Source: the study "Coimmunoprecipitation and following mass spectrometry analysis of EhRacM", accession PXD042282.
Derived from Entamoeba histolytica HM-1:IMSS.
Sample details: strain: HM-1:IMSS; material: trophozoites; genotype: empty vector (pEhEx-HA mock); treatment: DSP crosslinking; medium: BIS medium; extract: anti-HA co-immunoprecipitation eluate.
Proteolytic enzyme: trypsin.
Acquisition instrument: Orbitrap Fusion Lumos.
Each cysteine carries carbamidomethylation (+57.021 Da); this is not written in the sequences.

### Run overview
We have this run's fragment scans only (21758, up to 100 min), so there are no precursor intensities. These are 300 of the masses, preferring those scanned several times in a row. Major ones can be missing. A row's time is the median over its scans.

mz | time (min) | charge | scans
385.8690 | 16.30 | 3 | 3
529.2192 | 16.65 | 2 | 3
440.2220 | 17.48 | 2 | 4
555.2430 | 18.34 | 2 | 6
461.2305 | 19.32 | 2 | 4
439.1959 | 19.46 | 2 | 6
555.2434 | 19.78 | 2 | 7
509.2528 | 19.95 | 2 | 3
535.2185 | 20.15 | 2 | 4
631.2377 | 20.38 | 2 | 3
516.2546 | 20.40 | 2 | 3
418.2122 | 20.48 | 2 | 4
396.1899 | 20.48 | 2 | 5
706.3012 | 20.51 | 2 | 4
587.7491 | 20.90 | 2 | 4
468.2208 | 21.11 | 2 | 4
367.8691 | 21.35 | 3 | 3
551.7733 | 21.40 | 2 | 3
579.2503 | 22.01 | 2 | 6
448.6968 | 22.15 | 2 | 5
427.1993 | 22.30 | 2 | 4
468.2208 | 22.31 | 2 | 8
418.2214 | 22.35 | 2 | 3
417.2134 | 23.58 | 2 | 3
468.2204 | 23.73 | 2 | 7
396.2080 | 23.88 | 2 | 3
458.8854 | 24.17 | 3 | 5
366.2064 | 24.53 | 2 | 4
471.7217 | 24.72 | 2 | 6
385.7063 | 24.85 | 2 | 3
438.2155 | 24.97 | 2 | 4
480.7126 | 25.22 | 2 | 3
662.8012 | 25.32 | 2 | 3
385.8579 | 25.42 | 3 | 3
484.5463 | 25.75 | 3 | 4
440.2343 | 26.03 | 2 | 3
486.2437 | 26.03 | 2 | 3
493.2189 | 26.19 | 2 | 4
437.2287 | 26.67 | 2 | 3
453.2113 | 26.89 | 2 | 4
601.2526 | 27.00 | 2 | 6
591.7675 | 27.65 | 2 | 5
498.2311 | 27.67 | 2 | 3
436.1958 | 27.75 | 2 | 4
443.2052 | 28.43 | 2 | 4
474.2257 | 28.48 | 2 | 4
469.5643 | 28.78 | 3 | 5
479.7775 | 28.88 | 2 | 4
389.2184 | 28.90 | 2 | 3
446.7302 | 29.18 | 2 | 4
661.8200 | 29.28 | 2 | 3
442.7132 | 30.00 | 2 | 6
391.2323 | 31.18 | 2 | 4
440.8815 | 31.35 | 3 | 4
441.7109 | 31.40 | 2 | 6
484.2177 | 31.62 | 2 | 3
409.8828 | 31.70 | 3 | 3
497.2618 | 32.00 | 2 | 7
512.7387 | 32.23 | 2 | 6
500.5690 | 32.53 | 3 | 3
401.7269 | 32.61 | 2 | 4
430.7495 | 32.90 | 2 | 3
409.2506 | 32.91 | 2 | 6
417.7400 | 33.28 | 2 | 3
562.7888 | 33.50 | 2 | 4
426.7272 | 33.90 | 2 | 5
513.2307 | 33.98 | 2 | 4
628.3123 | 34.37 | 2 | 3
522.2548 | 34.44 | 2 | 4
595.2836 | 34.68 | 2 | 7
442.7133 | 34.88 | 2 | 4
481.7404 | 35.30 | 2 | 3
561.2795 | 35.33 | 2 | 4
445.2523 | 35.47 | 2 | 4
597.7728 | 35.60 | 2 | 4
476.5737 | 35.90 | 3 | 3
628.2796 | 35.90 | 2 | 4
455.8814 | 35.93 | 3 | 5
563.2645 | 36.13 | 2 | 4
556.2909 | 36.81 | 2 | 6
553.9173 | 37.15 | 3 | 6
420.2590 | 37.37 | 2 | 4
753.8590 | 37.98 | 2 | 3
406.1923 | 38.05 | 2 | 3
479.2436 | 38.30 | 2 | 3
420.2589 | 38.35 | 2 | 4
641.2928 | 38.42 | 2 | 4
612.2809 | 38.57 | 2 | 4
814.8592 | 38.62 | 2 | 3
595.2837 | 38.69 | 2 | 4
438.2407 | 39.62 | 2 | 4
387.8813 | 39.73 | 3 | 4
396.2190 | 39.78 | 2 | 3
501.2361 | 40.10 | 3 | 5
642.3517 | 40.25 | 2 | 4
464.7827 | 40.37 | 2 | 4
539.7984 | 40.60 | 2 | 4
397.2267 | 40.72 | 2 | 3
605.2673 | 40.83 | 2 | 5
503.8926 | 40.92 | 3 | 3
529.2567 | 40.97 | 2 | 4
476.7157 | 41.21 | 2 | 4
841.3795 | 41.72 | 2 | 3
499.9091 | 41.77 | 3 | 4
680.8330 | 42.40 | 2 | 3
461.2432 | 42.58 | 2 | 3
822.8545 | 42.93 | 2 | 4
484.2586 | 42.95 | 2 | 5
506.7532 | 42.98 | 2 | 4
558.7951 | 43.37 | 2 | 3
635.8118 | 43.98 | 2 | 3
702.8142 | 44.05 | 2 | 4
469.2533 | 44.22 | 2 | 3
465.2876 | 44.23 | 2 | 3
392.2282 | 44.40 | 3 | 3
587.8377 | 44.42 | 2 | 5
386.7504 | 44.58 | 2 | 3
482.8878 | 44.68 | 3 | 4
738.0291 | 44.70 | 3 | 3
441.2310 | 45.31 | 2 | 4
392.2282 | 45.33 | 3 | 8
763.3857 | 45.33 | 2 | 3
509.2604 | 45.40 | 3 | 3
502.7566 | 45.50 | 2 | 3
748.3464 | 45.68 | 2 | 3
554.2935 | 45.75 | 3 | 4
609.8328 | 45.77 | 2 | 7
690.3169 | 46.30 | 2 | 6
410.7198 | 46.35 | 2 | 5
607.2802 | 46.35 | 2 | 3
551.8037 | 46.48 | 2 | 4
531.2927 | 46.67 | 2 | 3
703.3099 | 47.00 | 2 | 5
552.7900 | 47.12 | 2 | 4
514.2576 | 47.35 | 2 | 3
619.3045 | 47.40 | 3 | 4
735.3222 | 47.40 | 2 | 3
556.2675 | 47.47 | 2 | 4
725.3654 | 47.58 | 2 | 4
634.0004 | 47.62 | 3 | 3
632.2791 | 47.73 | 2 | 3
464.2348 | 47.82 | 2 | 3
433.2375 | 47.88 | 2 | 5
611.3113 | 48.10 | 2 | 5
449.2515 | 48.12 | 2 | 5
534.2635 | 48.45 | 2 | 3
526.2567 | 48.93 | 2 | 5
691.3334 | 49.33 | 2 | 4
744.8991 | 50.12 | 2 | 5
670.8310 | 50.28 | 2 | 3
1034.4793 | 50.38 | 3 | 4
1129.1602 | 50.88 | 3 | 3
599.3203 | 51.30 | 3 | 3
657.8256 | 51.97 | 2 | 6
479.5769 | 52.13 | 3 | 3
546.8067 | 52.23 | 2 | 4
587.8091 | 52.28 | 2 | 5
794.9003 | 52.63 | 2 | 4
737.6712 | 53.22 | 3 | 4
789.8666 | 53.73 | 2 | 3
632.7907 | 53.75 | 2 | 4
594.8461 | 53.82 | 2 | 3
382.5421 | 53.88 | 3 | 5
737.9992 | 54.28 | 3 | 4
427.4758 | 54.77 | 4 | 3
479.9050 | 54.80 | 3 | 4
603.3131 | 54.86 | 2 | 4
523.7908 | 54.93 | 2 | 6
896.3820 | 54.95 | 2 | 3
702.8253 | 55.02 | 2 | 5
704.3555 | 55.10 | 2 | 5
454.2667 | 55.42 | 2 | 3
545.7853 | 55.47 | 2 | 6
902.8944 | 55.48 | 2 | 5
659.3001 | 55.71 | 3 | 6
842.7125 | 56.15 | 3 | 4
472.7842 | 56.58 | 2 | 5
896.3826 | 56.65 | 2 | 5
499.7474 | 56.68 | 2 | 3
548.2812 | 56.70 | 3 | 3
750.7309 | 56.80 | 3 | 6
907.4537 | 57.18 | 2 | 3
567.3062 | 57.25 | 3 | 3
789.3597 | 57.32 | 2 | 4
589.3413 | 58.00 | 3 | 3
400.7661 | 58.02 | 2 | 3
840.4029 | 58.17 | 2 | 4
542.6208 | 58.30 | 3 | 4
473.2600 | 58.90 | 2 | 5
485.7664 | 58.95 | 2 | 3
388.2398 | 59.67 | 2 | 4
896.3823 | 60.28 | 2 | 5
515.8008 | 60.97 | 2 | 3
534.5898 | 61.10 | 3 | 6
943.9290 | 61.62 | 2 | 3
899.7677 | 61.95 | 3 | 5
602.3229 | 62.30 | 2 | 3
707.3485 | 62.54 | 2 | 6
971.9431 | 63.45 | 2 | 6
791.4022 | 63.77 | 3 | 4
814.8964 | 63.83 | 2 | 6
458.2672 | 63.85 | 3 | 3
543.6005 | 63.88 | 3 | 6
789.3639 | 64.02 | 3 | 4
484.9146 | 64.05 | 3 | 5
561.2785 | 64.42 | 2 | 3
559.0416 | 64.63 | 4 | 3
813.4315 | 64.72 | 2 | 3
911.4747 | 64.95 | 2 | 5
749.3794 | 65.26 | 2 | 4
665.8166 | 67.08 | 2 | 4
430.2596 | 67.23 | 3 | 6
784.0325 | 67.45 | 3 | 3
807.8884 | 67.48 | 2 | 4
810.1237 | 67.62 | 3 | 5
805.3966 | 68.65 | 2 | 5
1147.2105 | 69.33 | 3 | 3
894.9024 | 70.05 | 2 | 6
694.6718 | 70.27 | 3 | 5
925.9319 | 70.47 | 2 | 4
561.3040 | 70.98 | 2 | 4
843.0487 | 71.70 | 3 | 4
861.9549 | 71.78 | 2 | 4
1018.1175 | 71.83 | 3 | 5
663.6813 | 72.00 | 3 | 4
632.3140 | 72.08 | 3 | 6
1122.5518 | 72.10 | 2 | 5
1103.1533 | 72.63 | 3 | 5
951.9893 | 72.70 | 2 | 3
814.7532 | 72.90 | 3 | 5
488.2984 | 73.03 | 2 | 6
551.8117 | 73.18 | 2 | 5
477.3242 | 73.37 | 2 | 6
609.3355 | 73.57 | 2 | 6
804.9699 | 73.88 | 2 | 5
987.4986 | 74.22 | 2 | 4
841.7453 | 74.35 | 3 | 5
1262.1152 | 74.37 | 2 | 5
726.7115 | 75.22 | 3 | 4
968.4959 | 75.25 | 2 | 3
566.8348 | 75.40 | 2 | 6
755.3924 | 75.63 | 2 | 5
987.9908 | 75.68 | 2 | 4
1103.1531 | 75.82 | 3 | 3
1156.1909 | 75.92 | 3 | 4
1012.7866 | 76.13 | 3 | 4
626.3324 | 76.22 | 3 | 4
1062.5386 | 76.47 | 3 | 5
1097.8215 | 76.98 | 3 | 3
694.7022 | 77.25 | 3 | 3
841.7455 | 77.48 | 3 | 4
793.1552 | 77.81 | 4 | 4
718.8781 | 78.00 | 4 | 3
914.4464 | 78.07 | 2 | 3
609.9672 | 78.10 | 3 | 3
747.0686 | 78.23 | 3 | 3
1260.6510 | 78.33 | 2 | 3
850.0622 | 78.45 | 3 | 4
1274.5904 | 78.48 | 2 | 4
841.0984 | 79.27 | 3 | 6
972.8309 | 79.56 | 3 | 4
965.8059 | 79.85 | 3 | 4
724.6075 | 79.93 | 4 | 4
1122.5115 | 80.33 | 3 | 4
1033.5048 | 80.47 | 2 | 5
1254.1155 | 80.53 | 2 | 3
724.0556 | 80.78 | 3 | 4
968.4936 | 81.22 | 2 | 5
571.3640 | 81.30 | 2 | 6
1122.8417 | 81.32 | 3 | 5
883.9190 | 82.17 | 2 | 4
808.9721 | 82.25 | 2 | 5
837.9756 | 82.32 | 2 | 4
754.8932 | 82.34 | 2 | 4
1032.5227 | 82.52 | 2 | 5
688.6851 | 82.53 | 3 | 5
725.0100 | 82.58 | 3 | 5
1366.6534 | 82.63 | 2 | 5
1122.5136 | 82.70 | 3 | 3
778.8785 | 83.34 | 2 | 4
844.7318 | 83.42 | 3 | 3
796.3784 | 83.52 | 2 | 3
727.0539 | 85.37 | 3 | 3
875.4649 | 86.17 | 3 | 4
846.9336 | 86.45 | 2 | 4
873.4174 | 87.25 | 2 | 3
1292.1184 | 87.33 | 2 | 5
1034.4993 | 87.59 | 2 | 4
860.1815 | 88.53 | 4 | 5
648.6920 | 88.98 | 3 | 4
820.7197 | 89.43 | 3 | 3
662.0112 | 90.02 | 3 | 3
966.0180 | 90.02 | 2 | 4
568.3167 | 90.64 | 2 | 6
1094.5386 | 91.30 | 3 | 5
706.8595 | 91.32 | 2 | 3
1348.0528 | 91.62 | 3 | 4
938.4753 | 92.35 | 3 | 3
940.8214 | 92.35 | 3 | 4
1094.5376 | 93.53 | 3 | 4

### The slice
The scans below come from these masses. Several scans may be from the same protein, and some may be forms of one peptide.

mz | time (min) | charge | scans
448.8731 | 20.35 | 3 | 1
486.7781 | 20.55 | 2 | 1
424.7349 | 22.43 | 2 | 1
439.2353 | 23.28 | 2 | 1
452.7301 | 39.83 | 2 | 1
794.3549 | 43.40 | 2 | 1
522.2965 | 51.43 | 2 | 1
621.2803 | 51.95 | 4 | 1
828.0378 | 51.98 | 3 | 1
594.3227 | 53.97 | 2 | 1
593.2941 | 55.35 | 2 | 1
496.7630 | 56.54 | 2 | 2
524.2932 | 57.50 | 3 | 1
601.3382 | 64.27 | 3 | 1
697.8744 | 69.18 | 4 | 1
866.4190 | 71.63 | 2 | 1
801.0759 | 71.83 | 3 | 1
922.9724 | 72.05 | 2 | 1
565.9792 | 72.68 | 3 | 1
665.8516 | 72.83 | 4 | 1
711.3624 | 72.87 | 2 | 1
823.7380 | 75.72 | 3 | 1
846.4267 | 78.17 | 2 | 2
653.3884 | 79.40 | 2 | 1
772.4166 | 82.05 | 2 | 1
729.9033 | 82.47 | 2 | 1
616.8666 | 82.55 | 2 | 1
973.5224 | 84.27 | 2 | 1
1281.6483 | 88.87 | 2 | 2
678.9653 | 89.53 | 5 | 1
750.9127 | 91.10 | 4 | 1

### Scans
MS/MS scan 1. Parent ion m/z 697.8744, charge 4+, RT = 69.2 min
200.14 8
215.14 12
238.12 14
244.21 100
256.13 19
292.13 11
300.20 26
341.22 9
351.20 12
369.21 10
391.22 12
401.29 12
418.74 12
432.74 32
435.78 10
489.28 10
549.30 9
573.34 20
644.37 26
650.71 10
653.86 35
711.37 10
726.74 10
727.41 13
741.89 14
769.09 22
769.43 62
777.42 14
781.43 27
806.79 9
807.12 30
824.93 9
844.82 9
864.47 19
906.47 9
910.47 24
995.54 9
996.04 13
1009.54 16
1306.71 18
Call: KATANAIGHIYQVDPSLVEHAGDILR
P(correct): 99%
Matched peaks: y3 = 401.29 | y5 = 573.34 | y6 = 644.37 | y7 = 781.43 | y7++ = 391.22 | y8 = 910.47 | y9 = 1009.54 | y12 = 1306.71 | y12++ = 653.86 | y13++ = 711.37 | y15++ = 824.93 | y16++ = 906.47 | b2 = 200.14 | b8 = 727.41 | b9 = 864.47 | b9++ = 432.74 | b10++ = 489.28 | b14++ = 741.89 | YQ internal = 292.13

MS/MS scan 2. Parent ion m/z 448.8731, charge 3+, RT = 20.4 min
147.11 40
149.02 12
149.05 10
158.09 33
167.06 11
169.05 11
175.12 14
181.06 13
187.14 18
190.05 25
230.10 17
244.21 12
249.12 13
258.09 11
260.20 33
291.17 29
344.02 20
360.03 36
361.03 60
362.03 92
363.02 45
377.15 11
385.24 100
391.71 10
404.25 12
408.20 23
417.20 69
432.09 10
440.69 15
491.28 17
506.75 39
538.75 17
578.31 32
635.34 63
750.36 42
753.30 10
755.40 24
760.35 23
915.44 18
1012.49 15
Call: NAM(ox)PCTEHQIK
P(correct): 99%
Matched peaks: y1 = 147.11 | y2 = 260.20 | y6 = 755.40 | y7 = 915.44 | y8 = 1012.49 | y8++ = 506.75 | a2 = 158.09

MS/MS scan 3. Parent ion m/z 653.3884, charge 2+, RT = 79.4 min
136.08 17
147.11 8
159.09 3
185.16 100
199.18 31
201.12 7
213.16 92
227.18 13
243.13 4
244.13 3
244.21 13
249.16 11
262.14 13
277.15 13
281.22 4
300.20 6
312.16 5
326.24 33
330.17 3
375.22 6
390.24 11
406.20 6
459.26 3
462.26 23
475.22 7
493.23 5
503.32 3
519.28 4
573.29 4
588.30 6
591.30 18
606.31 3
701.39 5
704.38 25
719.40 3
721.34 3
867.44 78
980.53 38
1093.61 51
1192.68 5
Call: LVLIYLESIDK
P(correct): 99%
Matched peaks: y1 = 147.11 | y2 = 262.14 | y3 = 375.22 | y4 = 462.26 | y5 = 591.30 | y6 = 704.38 | y7 = 867.44 | y8 = 980.53 | y9 = 1093.61 | y10 = 1192.68 | b2 = 213.16 | b3 = 326.24 | y2-H2O = 244.13 | y5-H2O = 573.29 | a2 = 185.16 | LI-CO internal = 199.18 | SI internal = 201.12 | LI internal = 227.18 | LE internal = 243.13 | IY-CO internal = 249.16 | IY internal = 277.15 | LES-H2O internal = 312.16 | LES internal = 330.17 | LIY internal = 390.24 | YLE internal = 406.20 | YLES internal = 493.23 | LIYL internal = 503.32 | IYLE internal = 519.28 | imm(Y) = 136.08

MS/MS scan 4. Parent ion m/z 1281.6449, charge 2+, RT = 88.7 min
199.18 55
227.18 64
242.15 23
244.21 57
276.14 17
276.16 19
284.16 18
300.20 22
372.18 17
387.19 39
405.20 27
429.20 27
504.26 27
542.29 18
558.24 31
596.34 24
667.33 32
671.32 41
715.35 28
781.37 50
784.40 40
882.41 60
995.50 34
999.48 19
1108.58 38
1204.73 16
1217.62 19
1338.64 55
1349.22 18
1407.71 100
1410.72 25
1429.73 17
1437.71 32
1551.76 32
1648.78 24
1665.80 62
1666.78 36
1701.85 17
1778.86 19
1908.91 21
Call: LIIGEEEINNVDDLLTNYVEEK
P(correct): 99%
Matched peaks: y2 = 276.16 | y3 = 405.20 | y4 = 504.26 | y5 = 667.33 | y6 = 781.37 | y7 = 882.41 | y8 = 995.50 | y9 = 1108.58 | y11 = 1338.64 | y12 = 1437.71 | y13 = 1551.76 | y14 = 1665.80 | y15 = 1778.86 | b2 = 227.18 | b7 = 784.40 | y3-H2O = 387.19 | y14-NH3 = 1648.78 | a2 = 199.18 | EEI internal = 372.18 | IGEE internal = 429.20

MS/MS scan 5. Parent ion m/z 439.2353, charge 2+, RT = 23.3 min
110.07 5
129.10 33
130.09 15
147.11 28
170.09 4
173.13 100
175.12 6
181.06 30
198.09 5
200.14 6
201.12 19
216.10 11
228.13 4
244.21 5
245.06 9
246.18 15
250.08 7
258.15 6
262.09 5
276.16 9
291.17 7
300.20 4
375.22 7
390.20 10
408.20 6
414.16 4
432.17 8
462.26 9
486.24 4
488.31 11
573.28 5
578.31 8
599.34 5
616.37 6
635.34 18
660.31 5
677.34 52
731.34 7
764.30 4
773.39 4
Call: SLSQTDVK
P(correct): 99%
Matched peaks: y1 = 147.11 | y2 = 246.18 | y4 = 462.26 | y6 = 677.34 | b2 = 201.12 | y1-H2O = 129.10 | y1-NH3 = 130.09 | a2 = 173.13 | SQ-H2O internal = 198.09 | SQ internal = 216.10 | SQTD internal = 432.17
Likely also present: NM(ox)QLVEK (2+), giving b2 = 262.09 | y2 = 276.16 | y3 = 375.22 | y4 = 488.31 | y5 = 616.37 | b6 = 731.34

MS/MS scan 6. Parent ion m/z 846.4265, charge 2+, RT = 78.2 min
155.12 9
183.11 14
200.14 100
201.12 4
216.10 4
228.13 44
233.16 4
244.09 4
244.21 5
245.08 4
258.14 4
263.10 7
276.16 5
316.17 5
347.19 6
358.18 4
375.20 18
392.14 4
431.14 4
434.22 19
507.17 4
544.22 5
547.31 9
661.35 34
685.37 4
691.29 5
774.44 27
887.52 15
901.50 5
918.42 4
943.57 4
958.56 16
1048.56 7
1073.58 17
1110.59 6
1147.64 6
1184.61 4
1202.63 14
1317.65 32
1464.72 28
Call: NLFDEDALINLSAEK
P(correct): 99%
Matched peaks: y2 = 276.16 | y3 = 347.19 | y4 = 434.22 | y5 = 547.31 | y6 = 661.35 | y7 = 774.44 | y8 = 887.52 | y9 = 958.56 | y10 = 1073.58 | y11 = 1202.63 | y12 = 1317.65 | y13 = 1464.72 | b2 = 228.13 | b3 = 375.20 | b8 = 918.42 | y2-H2O = 258.14 | y11-H2O = 1184.61 | b3-NH3 = 358.18 | a2 = 200.14 | LS-H2O internal = 183.11 | LS internal = 201.12 | DE internal = 245.08 | FD internal = 263.10 | FDE internal = 392.14 | DEDA internal = 431.14 | FDED internal = 507.17

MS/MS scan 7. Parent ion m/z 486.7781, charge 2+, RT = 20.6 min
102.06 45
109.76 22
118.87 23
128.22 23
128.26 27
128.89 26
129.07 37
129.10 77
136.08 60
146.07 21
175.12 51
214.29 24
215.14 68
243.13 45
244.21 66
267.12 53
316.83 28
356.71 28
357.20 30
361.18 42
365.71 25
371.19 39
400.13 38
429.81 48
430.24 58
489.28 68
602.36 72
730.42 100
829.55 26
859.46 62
Call: IEQIKGER
P(correct): 99%
Matched peaks: y1 = 175.12 | y3 = 361.18 | y4 = 489.28 | y5 = 602.36 | y6 = 730.42 | y6++ = 365.71 | y7 = 859.46 | y7++ = 430.24 | b2 = 243.13 | b3 = 371.19 | y6-H2O++ = 356.71 | y6-NH3++ = 357.20 | a2 = 215.14 | imm(E) = 102.06

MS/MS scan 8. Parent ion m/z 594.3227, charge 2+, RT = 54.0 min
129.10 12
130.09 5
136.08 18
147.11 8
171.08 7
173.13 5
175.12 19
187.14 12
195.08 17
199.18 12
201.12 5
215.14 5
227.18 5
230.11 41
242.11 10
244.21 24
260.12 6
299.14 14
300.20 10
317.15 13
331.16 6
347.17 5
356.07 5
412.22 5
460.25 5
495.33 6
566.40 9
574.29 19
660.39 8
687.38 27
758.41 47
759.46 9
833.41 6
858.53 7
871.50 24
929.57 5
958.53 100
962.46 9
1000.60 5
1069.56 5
Call: TQSLAINLGDR
P(correct): 99%
Matched peaks: y1 = 175.12 | y3 = 347.17 | y4 = 460.25 | y5 = 574.29 | y6 = 687.38 | y7 = 758.41 | y8 = 871.50 | y9 = 958.53 | b2 = 230.11 | b3 = 317.15 | y10-NH3 = 1069.56 | b3-H2O = 299.14 | b4-H2O = 412.22 | SL-CO internal = 173.13 | SL internal = 201.12
Likely also present: STAAVVAVTEIK (2+), giving y1 = 147.11 | b3 = 260.12 | b4 = 331.16 | y6 = 660.39 | y7 = 759.46 | y8 = 858.53 | y9 = 929.57 | y10 = 1000.60

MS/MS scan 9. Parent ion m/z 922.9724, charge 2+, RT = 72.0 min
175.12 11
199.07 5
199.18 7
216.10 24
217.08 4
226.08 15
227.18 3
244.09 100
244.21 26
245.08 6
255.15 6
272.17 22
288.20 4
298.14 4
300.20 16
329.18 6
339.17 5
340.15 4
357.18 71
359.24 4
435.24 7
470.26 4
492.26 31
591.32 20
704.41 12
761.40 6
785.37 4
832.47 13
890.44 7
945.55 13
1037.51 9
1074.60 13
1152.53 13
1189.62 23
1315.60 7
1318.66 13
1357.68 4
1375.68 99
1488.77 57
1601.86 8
Call: NEIIGEDELQIVGYPR
P(correct): 99%
Matched peaks: y1 = 175.12 | y2 = 272.17 | y3 = 435.24 | y4 = 492.26 | y5 = 591.32 | y6 = 704.41 | y7 = 832.47 | y8 = 945.55 | y9 = 1074.60 | y10 = 1189.62 | y11 = 1318.66 | y12 = 1375.68 | y13 = 1488.77 | y14 = 1601.86 | b2 = 244.09 | b3 = 357.18 | b4 = 470.26 | y2-NH3 = 255.15 | y12-H2O = 1357.68 | b2-H2O = 226.08 | b3-H2O = 339.17 | b3-NH3 = 340.15 | a2 = 216.10 | a3 = 329.18 | II-CO internal = 199.18 | ED-CO internal = 217.08 | II internal = 227.18 | ED internal = 245.08

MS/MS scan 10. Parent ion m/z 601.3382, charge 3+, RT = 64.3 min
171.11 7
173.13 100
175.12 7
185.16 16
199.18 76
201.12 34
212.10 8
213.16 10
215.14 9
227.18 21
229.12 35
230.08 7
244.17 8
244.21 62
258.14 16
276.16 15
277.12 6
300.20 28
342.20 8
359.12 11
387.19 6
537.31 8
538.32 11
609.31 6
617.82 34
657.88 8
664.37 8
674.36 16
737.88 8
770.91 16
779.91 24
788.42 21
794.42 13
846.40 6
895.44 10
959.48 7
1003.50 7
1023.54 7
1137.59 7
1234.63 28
Call: LIVELPNKEETFIEK
P(correct): 99%
Matched peaks: y2 = 276.16 | y7 = 895.44 | y8 = 1023.54 | y9 = 1137.59 | y10 = 1234.63 | y10++ = 617.82 | y11++ = 674.36 | y13++ = 788.42 | b2 = 227.18 | y2-H2O = 258.14 | y10-NH3++ = 609.31 | a2 = 199.18 | IVE internal = 342.20 | KEE internal = 387.19

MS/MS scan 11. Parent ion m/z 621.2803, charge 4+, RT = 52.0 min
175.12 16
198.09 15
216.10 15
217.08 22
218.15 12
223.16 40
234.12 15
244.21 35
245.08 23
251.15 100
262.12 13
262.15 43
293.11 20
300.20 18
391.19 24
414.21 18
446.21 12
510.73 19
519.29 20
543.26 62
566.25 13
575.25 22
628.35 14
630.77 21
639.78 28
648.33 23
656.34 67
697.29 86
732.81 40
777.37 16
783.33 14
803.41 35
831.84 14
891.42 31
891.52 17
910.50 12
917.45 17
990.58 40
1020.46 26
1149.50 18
Call: IHYEIFNTADEEENEEKESR
P(correct): 99%
Matched peaks: y1 = 175.12 | y2 = 262.15 | y3 = 391.19 | y4 = 519.29 | y5 = 648.33 | y6 = 777.37 | y7 = 891.42 | y7++ = 446.21 | y8 = 1020.46 | y8++ = 510.73 | y9 = 1149.50 | y9++ = 575.25 | y10++ = 639.78 | y11++ = 697.29 | y12++ = 732.81 | y13++ = 783.33 | b2 = 251.15 | b3 = 414.21 | b4 = 543.26 | b5 = 656.34 | b6 = 803.41 | b7 = 917.45 | y9-H2O++ = 566.25 | y10-H2O++ = 630.77 | y14-NH3++ = 831.84 | a2 = 223.16 | a5 = 628.35 | NT-H2O internal = 198.09 | NT internal = 216.10 | ES internal = 217.08 | FN-CO internal = 234.12 | DE internal = 245.08 | FN internal = 262.12 | YE internal = 293.11

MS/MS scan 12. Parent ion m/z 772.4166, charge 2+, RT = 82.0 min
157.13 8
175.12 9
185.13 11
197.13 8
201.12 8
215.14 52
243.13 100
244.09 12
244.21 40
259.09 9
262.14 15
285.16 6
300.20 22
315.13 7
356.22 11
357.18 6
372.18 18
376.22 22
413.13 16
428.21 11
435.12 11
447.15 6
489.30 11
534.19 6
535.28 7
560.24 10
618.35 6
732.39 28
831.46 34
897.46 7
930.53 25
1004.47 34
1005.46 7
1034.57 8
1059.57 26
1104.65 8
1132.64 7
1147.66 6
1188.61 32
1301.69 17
Call: LEIEEVVNELTQK
P(correct): 99%
Matched peaks: y3 = 376.22 | y4 = 489.30 | y5 = 618.35 | y6 = 732.39 | y7 = 831.46 | y8 = 930.53 | y9 = 1059.57 | y10 = 1188.61 | y11 = 1301.69 | b2 = 243.13 | b3 = 356.22 | a2 = 215.14 | NE internal = 244.09 | EE internal = 259.09 | NEL internal = 357.18 | EIE internal = 372.18

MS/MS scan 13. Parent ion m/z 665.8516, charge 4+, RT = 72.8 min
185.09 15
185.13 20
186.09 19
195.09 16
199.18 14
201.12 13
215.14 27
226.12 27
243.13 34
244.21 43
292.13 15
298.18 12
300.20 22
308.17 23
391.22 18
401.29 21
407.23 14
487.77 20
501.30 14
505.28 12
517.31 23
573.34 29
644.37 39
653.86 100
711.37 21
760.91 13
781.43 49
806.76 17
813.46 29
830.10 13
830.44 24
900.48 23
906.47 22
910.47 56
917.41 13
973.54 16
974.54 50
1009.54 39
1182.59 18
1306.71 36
Against scan 1, the neutral mass is about 128.09 Da lighter. The peaks in common include that scan's y7, y7++, y8, y9, y12, y12++, y13++ and y16++.
Call: ATANAIGHIYQVDPSLVEHAGDILR
P(correct): 90%
Matched peaks: y3 = 401.29 | y5 = 573.34 | y6 = 644.37 | y7 = 781.43 | y7++ = 391.22 | y8 = 910.47 | y9 = 1009.54 | y9++ = 505.28 | y12 = 1306.71 | y12++ = 653.86 | y13++ = 711.37 | y14++ = 760.91 | y16++ = 906.47 | y23+++ = 830.10 | b3-H2O = 226.12 | PS internal = 185.09 | AI internal = 185.13 | AN internal = 186.09 | GH internal = 195.09 | SL internal = 201.12 | YQ internal = 292.13 | PSL internal = 298.18 | IGH internal = 308.17 | y23+++ 13C = 830.44

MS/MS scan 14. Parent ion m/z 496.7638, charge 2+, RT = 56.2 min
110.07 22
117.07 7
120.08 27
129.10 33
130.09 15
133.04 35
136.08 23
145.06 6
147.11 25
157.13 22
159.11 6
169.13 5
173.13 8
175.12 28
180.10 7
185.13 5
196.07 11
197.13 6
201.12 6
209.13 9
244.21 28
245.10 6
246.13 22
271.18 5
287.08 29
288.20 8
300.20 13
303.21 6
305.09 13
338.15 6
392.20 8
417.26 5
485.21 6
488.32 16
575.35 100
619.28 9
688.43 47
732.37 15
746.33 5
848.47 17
Call: GSCISSLLR
P(correct): 99%
Matched peaks: y1 = 175.12 | y2 = 288.20 | y4 = 488.32 | y5 = 575.35 | y6 = 688.43 | y7 = 848.47 | b2 = 145.06 | b3 = 305.09 | y2-NH3 = 271.18 | b3-H2O = 287.08 | a2 = 117.07 | IS-CO internal = 173.13 | IS internal = 201.12 | imm(C(cam)) = 133.04

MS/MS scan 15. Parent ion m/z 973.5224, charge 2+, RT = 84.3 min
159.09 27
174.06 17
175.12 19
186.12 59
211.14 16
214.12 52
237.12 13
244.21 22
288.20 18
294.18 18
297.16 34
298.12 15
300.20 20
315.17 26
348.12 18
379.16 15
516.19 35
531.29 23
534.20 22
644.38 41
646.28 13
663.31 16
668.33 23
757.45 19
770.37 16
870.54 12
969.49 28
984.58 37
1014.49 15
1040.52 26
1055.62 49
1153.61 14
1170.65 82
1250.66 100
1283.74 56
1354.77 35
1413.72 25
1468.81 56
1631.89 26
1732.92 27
Call: NVTYNALDANLILNELR
P(correct): 99%
Matched peaks: y1 = 175.12 | y2 = 288.20 | y4 = 531.29 | y5 = 644.38 | y6 = 757.45 | y7 = 870.54 | y8 = 984.58 | y9 = 1055.62 | y10 = 1170.65 | y11 = 1283.74 | y12 = 1354.77 | y13 = 1468.81 | y14 = 1631.89 | y15 = 1732.92 | b2 = 214.12 | b3 = 315.17 | b6 = 663.31 | y10-NH3 = 1153.61 | b3-H2O = 297.16 | b6-NH3 = 646.28 | a2 = 186.12 | TYN internal = 379.16

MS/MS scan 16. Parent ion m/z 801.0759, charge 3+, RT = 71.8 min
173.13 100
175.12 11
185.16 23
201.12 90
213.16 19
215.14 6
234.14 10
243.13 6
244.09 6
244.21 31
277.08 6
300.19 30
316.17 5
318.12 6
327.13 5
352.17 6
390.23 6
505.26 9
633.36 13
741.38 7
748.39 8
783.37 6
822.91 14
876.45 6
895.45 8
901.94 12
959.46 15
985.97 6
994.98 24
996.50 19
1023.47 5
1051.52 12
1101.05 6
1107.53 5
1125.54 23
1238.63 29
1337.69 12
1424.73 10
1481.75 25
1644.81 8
Call: TVVLADGTYGSVIETFDKQTEK
P(correct): 99%
Matched peaks: y4 = 505.26 | y5 = 633.36 | y6 = 748.39 | y7 = 895.45 | y8 = 996.50 | y9 = 1125.54 | y10 = 1238.63 | y11 = 1337.69 | y12 = 1424.73 | y13 = 1481.75 | y13++ = 741.38 | y14 = 1644.81 | y14++ = 822.91 | y16++ = 901.94 | y17++ = 959.46 | y18++ = 994.98 | y19++ = 1051.52 | y20++ = 1101.05 | b2 = 201.12 | b3 = 300.19 | y9-H2O = 1107.53 | y18-H2O++ = 985.97 | a2 = 173.13 | VL-CO internal = 185.16 | VL internal = 213.16 | IE-CO internal = 215.14 | IE internal = 243.13 | ADG internal = 244.09

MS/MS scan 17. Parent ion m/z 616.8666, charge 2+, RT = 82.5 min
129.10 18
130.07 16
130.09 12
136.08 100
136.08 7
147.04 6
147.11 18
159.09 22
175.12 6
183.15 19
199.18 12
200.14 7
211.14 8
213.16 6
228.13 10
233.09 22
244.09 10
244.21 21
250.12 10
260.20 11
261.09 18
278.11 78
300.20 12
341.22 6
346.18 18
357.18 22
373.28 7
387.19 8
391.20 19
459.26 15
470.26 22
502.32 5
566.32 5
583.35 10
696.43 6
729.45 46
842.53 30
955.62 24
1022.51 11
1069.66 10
Call: YNLLLNELLK
P(correct): 99%
Matched peaks: y1 = 147.11 | y2 = 260.20 | y3 = 373.28 | y4 = 502.32 | y6 = 729.45 | y7 = 842.53 | y8 = 955.62 | y9 = 1069.66 | b2 = 278.11 | b3 = 391.20 | y1-H2O = 129.10 | y1-NH3 = 130.09 | b2-NH3 = 261.09 | a2 = 250.12 | NL-CO internal = 200.14 | NL internal = 228.13 | NE internal = 244.09 | NLL internal = 341.22 | LNE internal = 357.18 | LLNE internal = 470.26 | imm(Y) = 136.08

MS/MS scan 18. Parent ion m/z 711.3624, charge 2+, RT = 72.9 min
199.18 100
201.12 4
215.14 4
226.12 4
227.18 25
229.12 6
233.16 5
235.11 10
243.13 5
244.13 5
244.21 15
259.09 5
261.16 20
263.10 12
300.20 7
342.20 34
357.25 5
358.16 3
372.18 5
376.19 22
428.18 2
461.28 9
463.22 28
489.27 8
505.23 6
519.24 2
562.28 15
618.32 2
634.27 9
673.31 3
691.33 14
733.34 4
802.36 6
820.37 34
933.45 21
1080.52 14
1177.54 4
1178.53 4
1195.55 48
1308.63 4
Call: LIDFIEEVSDNK
P(correct): 99%
Matched peaks: y2 = 261.16 | y3 = 376.19 | y4 = 463.22 | y5 = 562.28 | y6 = 691.33 | y7 = 820.37 | y8 = 933.45 | y9 = 1080.52 | y10 = 1195.55 | y11 = 1308.63 | b2 = 227.18 | b3 = 342.20 | b4 = 489.27 | y2-NH3 = 244.13 | y6-H2O = 673.31 | y7-H2O = 802.36 | y10-H2O = 1177.54 | y10-NH3 = 1178.53 | a2 = 199.18 | a4 = 461.28 | ID-CO internal = 201.12 | IE-CO internal = 215.14 | ID internal = 229.12 | DF-CO internal = 235.11 | IE internal = 243.13 | EE internal = 259.09 | DF internal = 263.10 | IEE internal = 372.18 | DFIE internal = 505.23 | FIEE internal = 519.24

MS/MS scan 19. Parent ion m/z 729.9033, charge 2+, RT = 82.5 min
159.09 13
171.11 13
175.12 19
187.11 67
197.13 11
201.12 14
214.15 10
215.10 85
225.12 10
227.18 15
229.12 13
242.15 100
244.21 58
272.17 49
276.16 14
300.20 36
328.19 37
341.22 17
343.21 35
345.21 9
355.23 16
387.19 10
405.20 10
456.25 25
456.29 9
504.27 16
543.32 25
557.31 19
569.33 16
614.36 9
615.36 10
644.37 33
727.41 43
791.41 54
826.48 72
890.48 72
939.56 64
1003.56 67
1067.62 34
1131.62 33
Call: DVLQLVM(ox)TSLAPR
P(correct): 99%
Matched peaks: y1 = 175.12 | y2 = 272.17 | y3 = 343.21 | y4 = 456.29 | y5 = 543.32 | y6 = 644.37 | y7 = 791.41 | y8 = 890.48 | y9 = 1003.56 | y10 = 1131.62 | b2 = 215.10 | b3 = 328.19 | b4 = 456.25 | b5 = 569.33 | y7-CH4SO = 727.41 | y8-CH4SO = 826.48 | y9-CH4SO = 939.56 | y10-CH4SO = 1067.62 | y10-H2O++ = 557.31 | a2 = 187.11 | SL internal = 201.12 | LQ-CO internal = 214.15 | LQ internal = 242.15 | VLQ internal = 341.22 | LQL internal = 355.23

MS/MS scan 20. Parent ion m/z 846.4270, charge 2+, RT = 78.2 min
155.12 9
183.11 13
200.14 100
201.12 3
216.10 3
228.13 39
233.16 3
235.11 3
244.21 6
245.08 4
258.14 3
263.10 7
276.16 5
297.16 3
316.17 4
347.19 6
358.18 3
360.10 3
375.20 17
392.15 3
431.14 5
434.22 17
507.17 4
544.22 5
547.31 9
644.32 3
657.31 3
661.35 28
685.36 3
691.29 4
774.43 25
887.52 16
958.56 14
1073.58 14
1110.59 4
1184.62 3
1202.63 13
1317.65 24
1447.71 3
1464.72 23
Same precursor as scan 6 and at about the same time. Recurring here: that scan's y6, y7, y8, y9, y10, y11, y12 and y13.
Call: NLFDEDALINLSAEK
P(correct): 99%
Matched peaks: y2 = 276.16 | y3 = 347.19 | y4 = 434.22 | y5 = 547.31 | y6 = 661.35 | y7 = 774.43 | y8 = 887.52 | y9 = 958.56 | y10 = 1073.58 | y11 = 1202.63 | y12 = 1317.65 | y13 = 1464.72 | b2 = 228.13 | b3 = 375.20 | y2-H2O = 258.14 | y6-NH3 = 644.32 | y11-H2O = 1184.62 | b3-NH3 = 358.18 | a2 = 200.14 | LS-H2O internal = 183.11 | LS internal = 201.12 | FD-CO internal = 235.11 | DE internal = 245.08 | FD internal = 263.10 | DED internal = 360.10 | FDE internal = 392.15 | DEDA internal = 431.14 | FDED internal = 507.17

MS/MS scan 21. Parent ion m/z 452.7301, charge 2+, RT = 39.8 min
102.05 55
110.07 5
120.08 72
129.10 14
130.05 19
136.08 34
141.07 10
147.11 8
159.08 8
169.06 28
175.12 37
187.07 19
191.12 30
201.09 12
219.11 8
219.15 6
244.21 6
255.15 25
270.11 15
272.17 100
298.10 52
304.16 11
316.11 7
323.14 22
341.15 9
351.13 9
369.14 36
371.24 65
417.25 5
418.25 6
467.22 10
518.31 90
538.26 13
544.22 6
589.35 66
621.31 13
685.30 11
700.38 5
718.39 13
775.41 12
Call: EGEAFVPR
P(correct): 99%
Matched peaks: y1 = 175.12 | y2 = 272.17 | y3 = 371.24 | y4 = 518.31 | y5 = 589.35 | y6 = 718.39 | y7 = 775.41 | b2 = 187.07 | b3 = 316.11 | y2-NH3 = 255.15 | y6-H2O = 700.38 | b2-H2O = 169.06 | b3-H2O = 298.10 | b4-H2O = 369.14 | a1 = 102.05 | a2 = 159.08 | AF-CO internal = 191.12 | EA internal = 201.09 | AF internal = 219.11 | imm(F) = 120.08

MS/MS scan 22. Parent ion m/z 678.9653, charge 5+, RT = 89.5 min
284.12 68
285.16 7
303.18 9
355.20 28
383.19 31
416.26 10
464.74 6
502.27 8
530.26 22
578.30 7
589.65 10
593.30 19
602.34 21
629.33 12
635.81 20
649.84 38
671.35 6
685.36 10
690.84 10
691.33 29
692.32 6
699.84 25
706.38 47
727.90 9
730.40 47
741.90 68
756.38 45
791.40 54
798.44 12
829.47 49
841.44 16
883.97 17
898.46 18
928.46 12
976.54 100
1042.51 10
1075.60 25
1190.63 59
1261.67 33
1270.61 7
Call: M(ox)DKGELRPELILAINGLLQDLNHPNEYIR
P(correct): 99%
Matched peaks: y6 = 791.40 | y7 = 928.46 | y7++ = 464.74 | y8 = 1042.51 | y9++ = 578.30 | y10 = 1270.61 | y11++ = 699.84 | y12++ = 756.38 | y14++ = 841.44 | y15++ = 898.46 | b10++ = 593.30 | b11++ = 649.84 | b12++ = 706.38 | b13++ = 741.90 | b14++ = 798.44 | b16++ = 883.97 | b16+++ = 589.65 | y11-H2O++ = 690.84 | y11-NH3++ = 691.33 | ING internal = 285.16

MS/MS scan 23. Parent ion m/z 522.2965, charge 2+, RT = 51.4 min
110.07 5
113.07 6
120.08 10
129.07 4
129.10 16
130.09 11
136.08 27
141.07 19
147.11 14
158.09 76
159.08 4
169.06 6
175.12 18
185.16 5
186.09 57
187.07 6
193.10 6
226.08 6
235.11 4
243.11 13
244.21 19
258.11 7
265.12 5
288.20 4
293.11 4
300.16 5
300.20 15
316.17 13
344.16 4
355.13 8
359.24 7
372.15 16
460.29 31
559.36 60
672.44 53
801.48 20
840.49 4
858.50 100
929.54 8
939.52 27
Call: NAGEIVTALR
P(correct): 99%
Matched peaks: y1 = 175.12 | y2 = 288.20 | y3 = 359.24 | y4 = 460.29 | y5 = 559.36 | y6 = 672.44 | y7 = 801.48 | y8 = 858.50 | y9 = 929.54 | b2 = 186.09 | b3 = 243.11 | b4 = 372.15 | y8-H2O = 840.49 | b2-NH3 = 169.06 | b3-NH3 = 226.08 | b4-NH3 = 355.13 | a2 = 158.09 | a4 = 344.16 | AG internal = 129.07 | GE-CO internal = 159.08 | GE internal = 187.07 | AGE internal = 258.11 | GEI internal = 300.16

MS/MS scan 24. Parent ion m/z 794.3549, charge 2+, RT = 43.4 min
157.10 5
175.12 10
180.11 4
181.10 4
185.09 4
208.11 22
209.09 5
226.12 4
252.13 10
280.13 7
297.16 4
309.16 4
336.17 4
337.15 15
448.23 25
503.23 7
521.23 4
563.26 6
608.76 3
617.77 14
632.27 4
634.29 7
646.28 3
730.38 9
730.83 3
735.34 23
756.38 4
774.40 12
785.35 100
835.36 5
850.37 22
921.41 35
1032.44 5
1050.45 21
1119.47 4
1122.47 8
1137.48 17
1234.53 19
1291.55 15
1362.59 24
Call: QPAGPSEADTADSWR
P(correct): 99%
Matched peaks: y1 = 175.12 | y3 = 448.23 | y4 = 563.26 | y5 = 634.29 | y6 = 735.34 | y7 = 850.37 | y8 = 921.41 | y9 = 1050.45 | y10 = 1137.48 | y11 = 1234.53 | y11++ = 617.77 | y12 = 1291.55 | y12++ = 646.28 | y13 = 1362.59 | b2 = 226.12 | b3 = 297.16 | y9-H2O = 1032.44 | y10-H2O = 1119.47 | y11-H2O++ = 608.76 | b2-H2O = 208.11 | b2-NH3 = 209.09 | b3-NH3 = 280.13 | b4-H2O = 336.17 | b4-NH3 = 337.15 | b6-NH3 = 521.23 | b9-H2O = 835.36 | b12-H2O = 1122.47 | precursor-H2O++ = 785.35 | PS-CO internal = 157.10 | PS internal = 185.09

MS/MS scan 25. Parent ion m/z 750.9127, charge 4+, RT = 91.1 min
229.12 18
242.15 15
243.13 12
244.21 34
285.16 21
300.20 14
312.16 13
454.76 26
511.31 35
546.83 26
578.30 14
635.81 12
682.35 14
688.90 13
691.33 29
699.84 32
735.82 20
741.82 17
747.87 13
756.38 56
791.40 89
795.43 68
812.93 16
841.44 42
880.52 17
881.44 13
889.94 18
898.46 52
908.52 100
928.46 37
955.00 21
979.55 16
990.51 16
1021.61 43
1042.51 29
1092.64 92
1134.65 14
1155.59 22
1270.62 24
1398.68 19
Against scan 22, the neutral mass is about 390.17 Da lighter. Recurring here: scan 22's y7, y8, y9++, y10, y11++, y12++, y14++ and y15++. Shifted by that mass, divided by the ion's charge: scan 22's b11++ to 454.76 (b8++ here), b12++ to 511.31 (b9++ here), b13++ to 546.83 (b10++ here), b16++ to 688.90 (b13++ here).
Call: GELRPELILAINGLLQDLNHPNEYIR
P(correct): 99%
Matched peaks: y6 = 791.40 | y7 = 928.46 | y8 = 1042.51 | y9 = 1155.59 | y9++ = 578.30 | y10 = 1270.62 | y10++ = 635.81 | y11 = 1398.68 | y11++ = 699.84 | y12++ = 756.38 | y13++ = 812.93 | y14++ = 841.44 | y15++ = 898.46 | y16++ = 955.00 | y17++ = 990.51 | b6 = 682.35 | b7 = 795.43 | b8 = 908.52 | b8++ = 454.76 | b9 = 1021.61 | b9++ = 511.31 | b10 = 1092.64 | b10++ = 546.83 | b13++ = 688.90 | y11-NH3++ = 691.33 | y12-NH3++ = 747.87 | y15-NH3++ = 889.94 | a8 = 880.52 | DL internal = 229.12 | LQ internal = 242.15 | EL internal = 243.13 | ING internal = 285.16

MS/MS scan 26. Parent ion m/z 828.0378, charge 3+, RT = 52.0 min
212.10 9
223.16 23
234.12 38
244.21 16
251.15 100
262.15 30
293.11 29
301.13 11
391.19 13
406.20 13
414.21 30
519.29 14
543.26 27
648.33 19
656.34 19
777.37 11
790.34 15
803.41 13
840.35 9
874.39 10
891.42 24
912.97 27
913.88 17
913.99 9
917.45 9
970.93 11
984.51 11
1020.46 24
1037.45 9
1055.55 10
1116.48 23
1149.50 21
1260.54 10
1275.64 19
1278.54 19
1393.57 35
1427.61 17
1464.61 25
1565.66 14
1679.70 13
The same neutral mass as scan 11, in a different charge state and at about the same time. Shared peaks include scan 11's y2, y3, y4, y5, y6, y7, y8 and y9.
Call: IHYEIFNTADEEENEEKESR
P(correct): 99%
Matched peaks: y2 = 262.15 | y3 = 391.19 | y4 = 519.29 | y5 = 648.33 | y6 = 777.37 | y7 = 891.42 | y8 = 1020.46 | y9 = 1149.50 | y10 = 1278.54 | y11 = 1393.57 | y12 = 1464.61 | y13 = 1565.66 | y14 = 1679.70 | y14++ = 840.35 | y18++ = 1116.48 | y19+++ = 790.34 | b2 = 251.15 | b3 = 414.21 | b4 = 543.26 | b5 = 656.34 | b6 = 803.41 | b7 = 917.45 | y7-NH3 = 874.39 | y10-H2O = 1260.54 | b17-H2O++ = 1037.45 | a2 = 223.16 | YE internal = 293.11 | HY internal = 301.13 | YEI internal = 406.20

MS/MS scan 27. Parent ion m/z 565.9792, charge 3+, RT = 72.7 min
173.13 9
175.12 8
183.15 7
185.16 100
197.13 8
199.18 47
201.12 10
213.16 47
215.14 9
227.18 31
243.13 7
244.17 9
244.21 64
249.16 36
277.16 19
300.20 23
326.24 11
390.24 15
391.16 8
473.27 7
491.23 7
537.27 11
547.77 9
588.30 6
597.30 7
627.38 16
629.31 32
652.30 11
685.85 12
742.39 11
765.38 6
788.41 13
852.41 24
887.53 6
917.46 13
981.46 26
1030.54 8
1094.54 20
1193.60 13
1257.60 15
Against scan 3, this peptide measures about 390.15 Da heavier. Recurring here: that scan's b2 and b3. Moved by the same mass: scan 3's y1 to 537.27 (y4 here), y2 to 652.30 (y5 here), y3 to 765.38 (y6 here), y4 to 852.41 (y7 here), y5 to 981.46 (y8 here).
Call: LVLIYLESIDKM(ox)DK
P(correct): 99%
Matched peaks: y4 = 537.27 | y5 = 652.30 | y6 = 765.38 | y7 = 852.41 | y8 = 981.46 | y8++ = 491.23 | y9 = 1094.54 | y9++ = 547.77 | y10 = 1257.60 | y10++ = 629.31 | y11++ = 685.85 | y12++ = 742.39 | b2 = 213.16 | b3 = 326.24 | y3-H2O = 391.16 | y4-CH4SO = 473.27 | y5-CH4SO = 588.30 | y7-CH4SO = 788.41 | y8-CH4SO = 917.46 | y9-CH4SO = 1030.54 | y10-CH4SO = 1193.60 | y10-CH4SO++ = 597.30 | a2 = 185.16 | SI-CO internal = 173.13 | LI-CO internal = 199.18 | SI internal = 201.12 | LE-CO internal = 215.14 | LI internal = 227.18 | LE internal = 243.13 | IY-CO internal = 249.16 | IY internal = 277.16 | LIY internal = 390.24

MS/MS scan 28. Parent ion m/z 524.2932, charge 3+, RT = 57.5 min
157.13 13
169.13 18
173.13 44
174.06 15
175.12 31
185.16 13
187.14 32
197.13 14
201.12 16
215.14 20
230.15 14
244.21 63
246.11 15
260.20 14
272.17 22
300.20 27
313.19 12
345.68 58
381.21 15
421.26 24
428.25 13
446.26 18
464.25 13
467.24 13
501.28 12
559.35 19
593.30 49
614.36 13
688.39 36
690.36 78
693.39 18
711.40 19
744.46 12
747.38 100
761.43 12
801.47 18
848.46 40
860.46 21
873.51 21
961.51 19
Call: TKPSPVTLGPGDFVR
P(correct): 99%
Matched peaks: y1 = 175.12 | y3 = 421.26 | y5 = 593.30 | y6 = 690.36 | y6++ = 345.68 | y7 = 747.38 | y8 = 860.46 | y9 = 961.51 | b2 = 230.15 | b7 = 711.40 | b7-H2O = 693.39 | PV-CO internal = 169.13 | VT-CO internal = 173.13 | TL-CO internal = 187.14 | PV internal = 197.13 | VT internal = 201.12 | TL internal = 215.14 | KPS internal = 313.19 | PSPV internal = 381.21

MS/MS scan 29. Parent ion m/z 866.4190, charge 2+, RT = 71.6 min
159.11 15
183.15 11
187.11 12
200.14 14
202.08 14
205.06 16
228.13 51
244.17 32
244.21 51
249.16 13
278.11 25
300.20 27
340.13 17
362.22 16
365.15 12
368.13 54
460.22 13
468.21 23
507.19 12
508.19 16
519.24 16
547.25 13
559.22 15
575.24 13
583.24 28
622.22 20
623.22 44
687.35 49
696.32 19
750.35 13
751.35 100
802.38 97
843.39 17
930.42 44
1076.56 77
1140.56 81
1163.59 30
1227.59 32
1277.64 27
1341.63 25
Call: GGIYNSPISFIDSSM(ox)K
P(correct): 99%
Matched peaks: y4 = 468.21 | y5 = 583.24 | y6 = 696.32 | y7 = 843.39 | y8 = 930.42 | y10 = 1140.56 | y11 = 1227.59 | y12 = 1341.63 | b3 = 228.13 | y5-CH4SO = 519.24 | y10-CH4SO = 1076.56 | y11-CH4SO = 1163.59 | y12-CH4SO = 1277.64 | b6-NH3 = 575.24 | a3 = 200.14 | YNS internal = 365.15

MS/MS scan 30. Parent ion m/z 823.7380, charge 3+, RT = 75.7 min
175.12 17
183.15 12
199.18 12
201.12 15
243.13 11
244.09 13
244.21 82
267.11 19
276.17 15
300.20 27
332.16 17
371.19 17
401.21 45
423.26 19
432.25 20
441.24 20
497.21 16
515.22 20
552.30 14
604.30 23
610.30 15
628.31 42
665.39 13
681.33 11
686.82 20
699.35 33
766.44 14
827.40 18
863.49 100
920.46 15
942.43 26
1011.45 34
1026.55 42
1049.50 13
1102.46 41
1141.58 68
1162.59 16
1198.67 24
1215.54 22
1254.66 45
Call: EHTFIAQDCIIDYPTLEYIK
P(correct): 99%
Matched peaks: y3 = 423.26 | y4 = 552.30 | y5 = 665.39 | y6 = 766.44 | y7 = 863.49 | y7++ = 432.25 | y8 = 1026.55 | y9 = 1141.58 | y10 = 1254.66 | b2 = 267.11 | b4 = 515.22 | b5 = 628.31 | b6 = 699.35 | b7 = 827.40 | b8 = 942.43 | b9 = 1102.46 | b10 = 1215.54 | b4-H2O = 497.21 | b5-H2O = 610.30 | b6-H2O = 681.33 | QD internal = 244.09 | PTLE internal = 441.24 | PTLEY internal = 604.30
Likely also present: IEQILEGVVNDFNR (2+), giving y1 = 175.12 | b2 = 243.13 | b3 = 371.19 | y8 = 920.46 | y9 = 1049.50 | y10 = 1162.59

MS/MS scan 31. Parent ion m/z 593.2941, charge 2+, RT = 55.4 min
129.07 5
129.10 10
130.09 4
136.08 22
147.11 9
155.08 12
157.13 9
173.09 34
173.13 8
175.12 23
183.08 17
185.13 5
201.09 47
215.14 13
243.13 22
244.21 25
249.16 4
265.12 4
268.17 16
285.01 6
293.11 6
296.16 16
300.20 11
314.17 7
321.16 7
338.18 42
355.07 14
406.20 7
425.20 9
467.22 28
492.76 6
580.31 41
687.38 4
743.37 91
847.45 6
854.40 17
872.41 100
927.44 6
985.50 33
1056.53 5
Call: EAIEYIEYR
P(correct): 99%
Matched peaks: y1 = 175.12 | y2 = 338.18 | y3 = 467.22 | y4 = 580.31 | y5 = 743.37 | y6 = 872.41 | y7 = 985.50 | y8 = 1056.53 | b2 = 201.09 | b3 = 314.17 | y2-NH3 = 321.16 | y6-H2O = 854.40 | b2-H2O = 183.08 | b3-H2O = 296.16 | b4-H2O = 425.20 | a2 = 173.09 | AI-CO internal = 157.13 | AI internal = 185.13 | IE-CO internal = 215.14 | IE internal = 243.13 | EY-CO internal = 265.12 | EY internal = 293.11 | IEY internal = 406.20 | imm(Y) = 136.08

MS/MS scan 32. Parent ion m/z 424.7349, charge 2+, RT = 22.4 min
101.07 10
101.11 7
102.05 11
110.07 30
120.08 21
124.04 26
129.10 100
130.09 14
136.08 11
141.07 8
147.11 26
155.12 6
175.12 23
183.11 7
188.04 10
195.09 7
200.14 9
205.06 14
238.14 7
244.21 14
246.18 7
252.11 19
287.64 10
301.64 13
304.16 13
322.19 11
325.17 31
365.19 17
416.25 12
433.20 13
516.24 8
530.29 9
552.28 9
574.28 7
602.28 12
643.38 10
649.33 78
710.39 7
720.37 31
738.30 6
Call: KAPTEFR
P(correct): 99%
Matched peaks: y1 = 175.12 | y2 = 322.19 | y4 = 552.28 | y5 = 649.33 | y5++ = 325.17 | y6 = 720.37 | b2 = 200.14 | b2-NH3 = 183.11 | a1 = 101.11 | imm(E) = 102.05 | imm(F) = 120.08

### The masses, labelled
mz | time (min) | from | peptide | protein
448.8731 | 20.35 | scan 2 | NAM(ox)PCTEHQIK | Coatomer subunit beta (A0A8U0WPB4)
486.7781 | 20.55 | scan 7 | IEQIKGER | Coatomer subunit beta (A0A8U0WPB4)
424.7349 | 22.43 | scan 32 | KAPTEFR | Uncharacterized protein (C4M3F2)
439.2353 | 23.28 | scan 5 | SLSQTDVK | Coatomer subunit beta (A0A8U0WPB4)
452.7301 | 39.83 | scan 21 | EGEAFVPR | Uncharacterized protein (C4M3F2)
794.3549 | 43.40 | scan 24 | QPAGPSEADTADSWR | Uncharacterized protein (C4M3F2)
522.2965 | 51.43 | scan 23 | NAGEIVTALR | Coatomer subunit beta (A0A8U0WPB4)
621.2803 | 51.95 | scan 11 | IHYEIFNTADEEENEEKESR | Coatomer subunit beta (A0A8U0WPB4)
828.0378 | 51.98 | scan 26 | IHYEIFNTADEEENEEKESR | Coatomer subunit beta (A0A8U0WPB4)
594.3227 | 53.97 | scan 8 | TQSLAINLGDR | Coatomer subunit beta (A0A8U0WPB4)
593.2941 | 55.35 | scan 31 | EAIEYIEYR | Coatomer subunit beta (A0A8U0WPB4)
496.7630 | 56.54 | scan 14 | GSCISSLLR | Coatomer subunit beta (A0A8U0WPB4)
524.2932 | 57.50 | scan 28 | TKPSPVTLGPGDFVR | Coatomer subunit beta (A0A8U0WPB4)
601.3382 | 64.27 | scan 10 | LIVELPNKEETFIEK | Coatomer subunit beta (A0A8U0WPB4)
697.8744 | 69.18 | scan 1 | KATANAIGHIYQVDPSLVEHAGDILR | Coatomer subunit beta (A0A8U0WPB4)
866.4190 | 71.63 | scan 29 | GGIYNSPISFIDSSM(ox)K | Chitinase domain-containing protein 1 (C4M5K2)
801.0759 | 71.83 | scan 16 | TVVLADGTYGSVIETFDKQTEK | Coatomer subunit beta (A0A8U0WPB4)
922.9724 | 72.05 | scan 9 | NEIIGEDELQIVGYPR | Chitinase domain-containing protein 1 (C4M5K2)
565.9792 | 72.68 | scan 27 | LVLIYLESIDKM(ox)DK | Coatomer subunit beta (A0A8U0WPB4)
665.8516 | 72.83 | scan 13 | ATANAIGHIYQVDPSLVEHAGDILR | Coatomer subunit beta (A0A8U0WPB4)
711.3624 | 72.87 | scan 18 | LIDFIEEVSDNK | Coatomer subunit beta (A0A8U0WPB4)
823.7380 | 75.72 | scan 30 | EHTFIAQDCIIDYPTLEYIK | Chitinase domain-containing protein 1 (C4M5K2)
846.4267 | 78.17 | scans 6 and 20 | NLFDEDALINLSAEK | Coatomer subunit beta (A0A8U0WPB4)
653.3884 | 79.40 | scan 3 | LVLIYLESIDK | Coatomer subunit beta (A0A8U0WPB4)
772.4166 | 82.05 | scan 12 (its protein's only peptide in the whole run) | LEIEEVVNELTQK | Conserved oligomeric Golgi complex subunit 2 (C4LZD8) (rests on one peptide)
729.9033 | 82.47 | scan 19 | DVLQLVM(ox)TSLAPR | Coatomer subunit beta (A0A8U0WPB4)
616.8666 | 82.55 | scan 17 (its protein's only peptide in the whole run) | YNLLLNELLK | Rho guanine nucleotide exchange factor, putative (C4M5I0) (rests on one peptide)
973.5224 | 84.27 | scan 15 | NVTYNALDANLILNELR | Coatomer subunit beta (A0A8U0WPB4)
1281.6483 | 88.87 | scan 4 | LIIGEEEINNVDDLLTNYVEEK | Uncharacterized protein (C4M3F2)
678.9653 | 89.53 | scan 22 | M(ox)DKGELRPELILAINGLLQDLNHPNEYIR | Coatomer subunit beta (A0A8U0WPB4)
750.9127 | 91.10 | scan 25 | GELRPELILAINGLLQDLNHPNEYIR | Coatomer subunit beta (A0A8U0WPB4)

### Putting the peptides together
- Scans 1, 2, 3, 5, 6, 7, 8, 10, 11, 13, 14, 15, 16, 18, 19, 20, 22, 23, 25, 26, 27, 28 and 31: 21 peptides of Coatomer subunit beta (EHI_088220, A0A8U0WPB4). These scans cover residues 24-31, 60-70, 72-111, 147-172, 312-320, 330-352, 398-406, 419-430, 456-470, 491-512, 638-665, 727-741, 768-784, 860-874 and 889-899 of its 910 residues.
- Scans 4, 21, 24 and 32: 4 peptides of Uncharacterized protein (EHI_017690, C4M3F2). These scans cover residues 15-36, 114-121, 136-150 and 161-167 of its 357 residues.
- Scans 9, 29 and 30: 3 peptides of Chitinase domain-containing protein 1 (EHI_001880, C4M5K2). These scans cover residues 85-100, 199-214 and 267-286 of its 315 residues.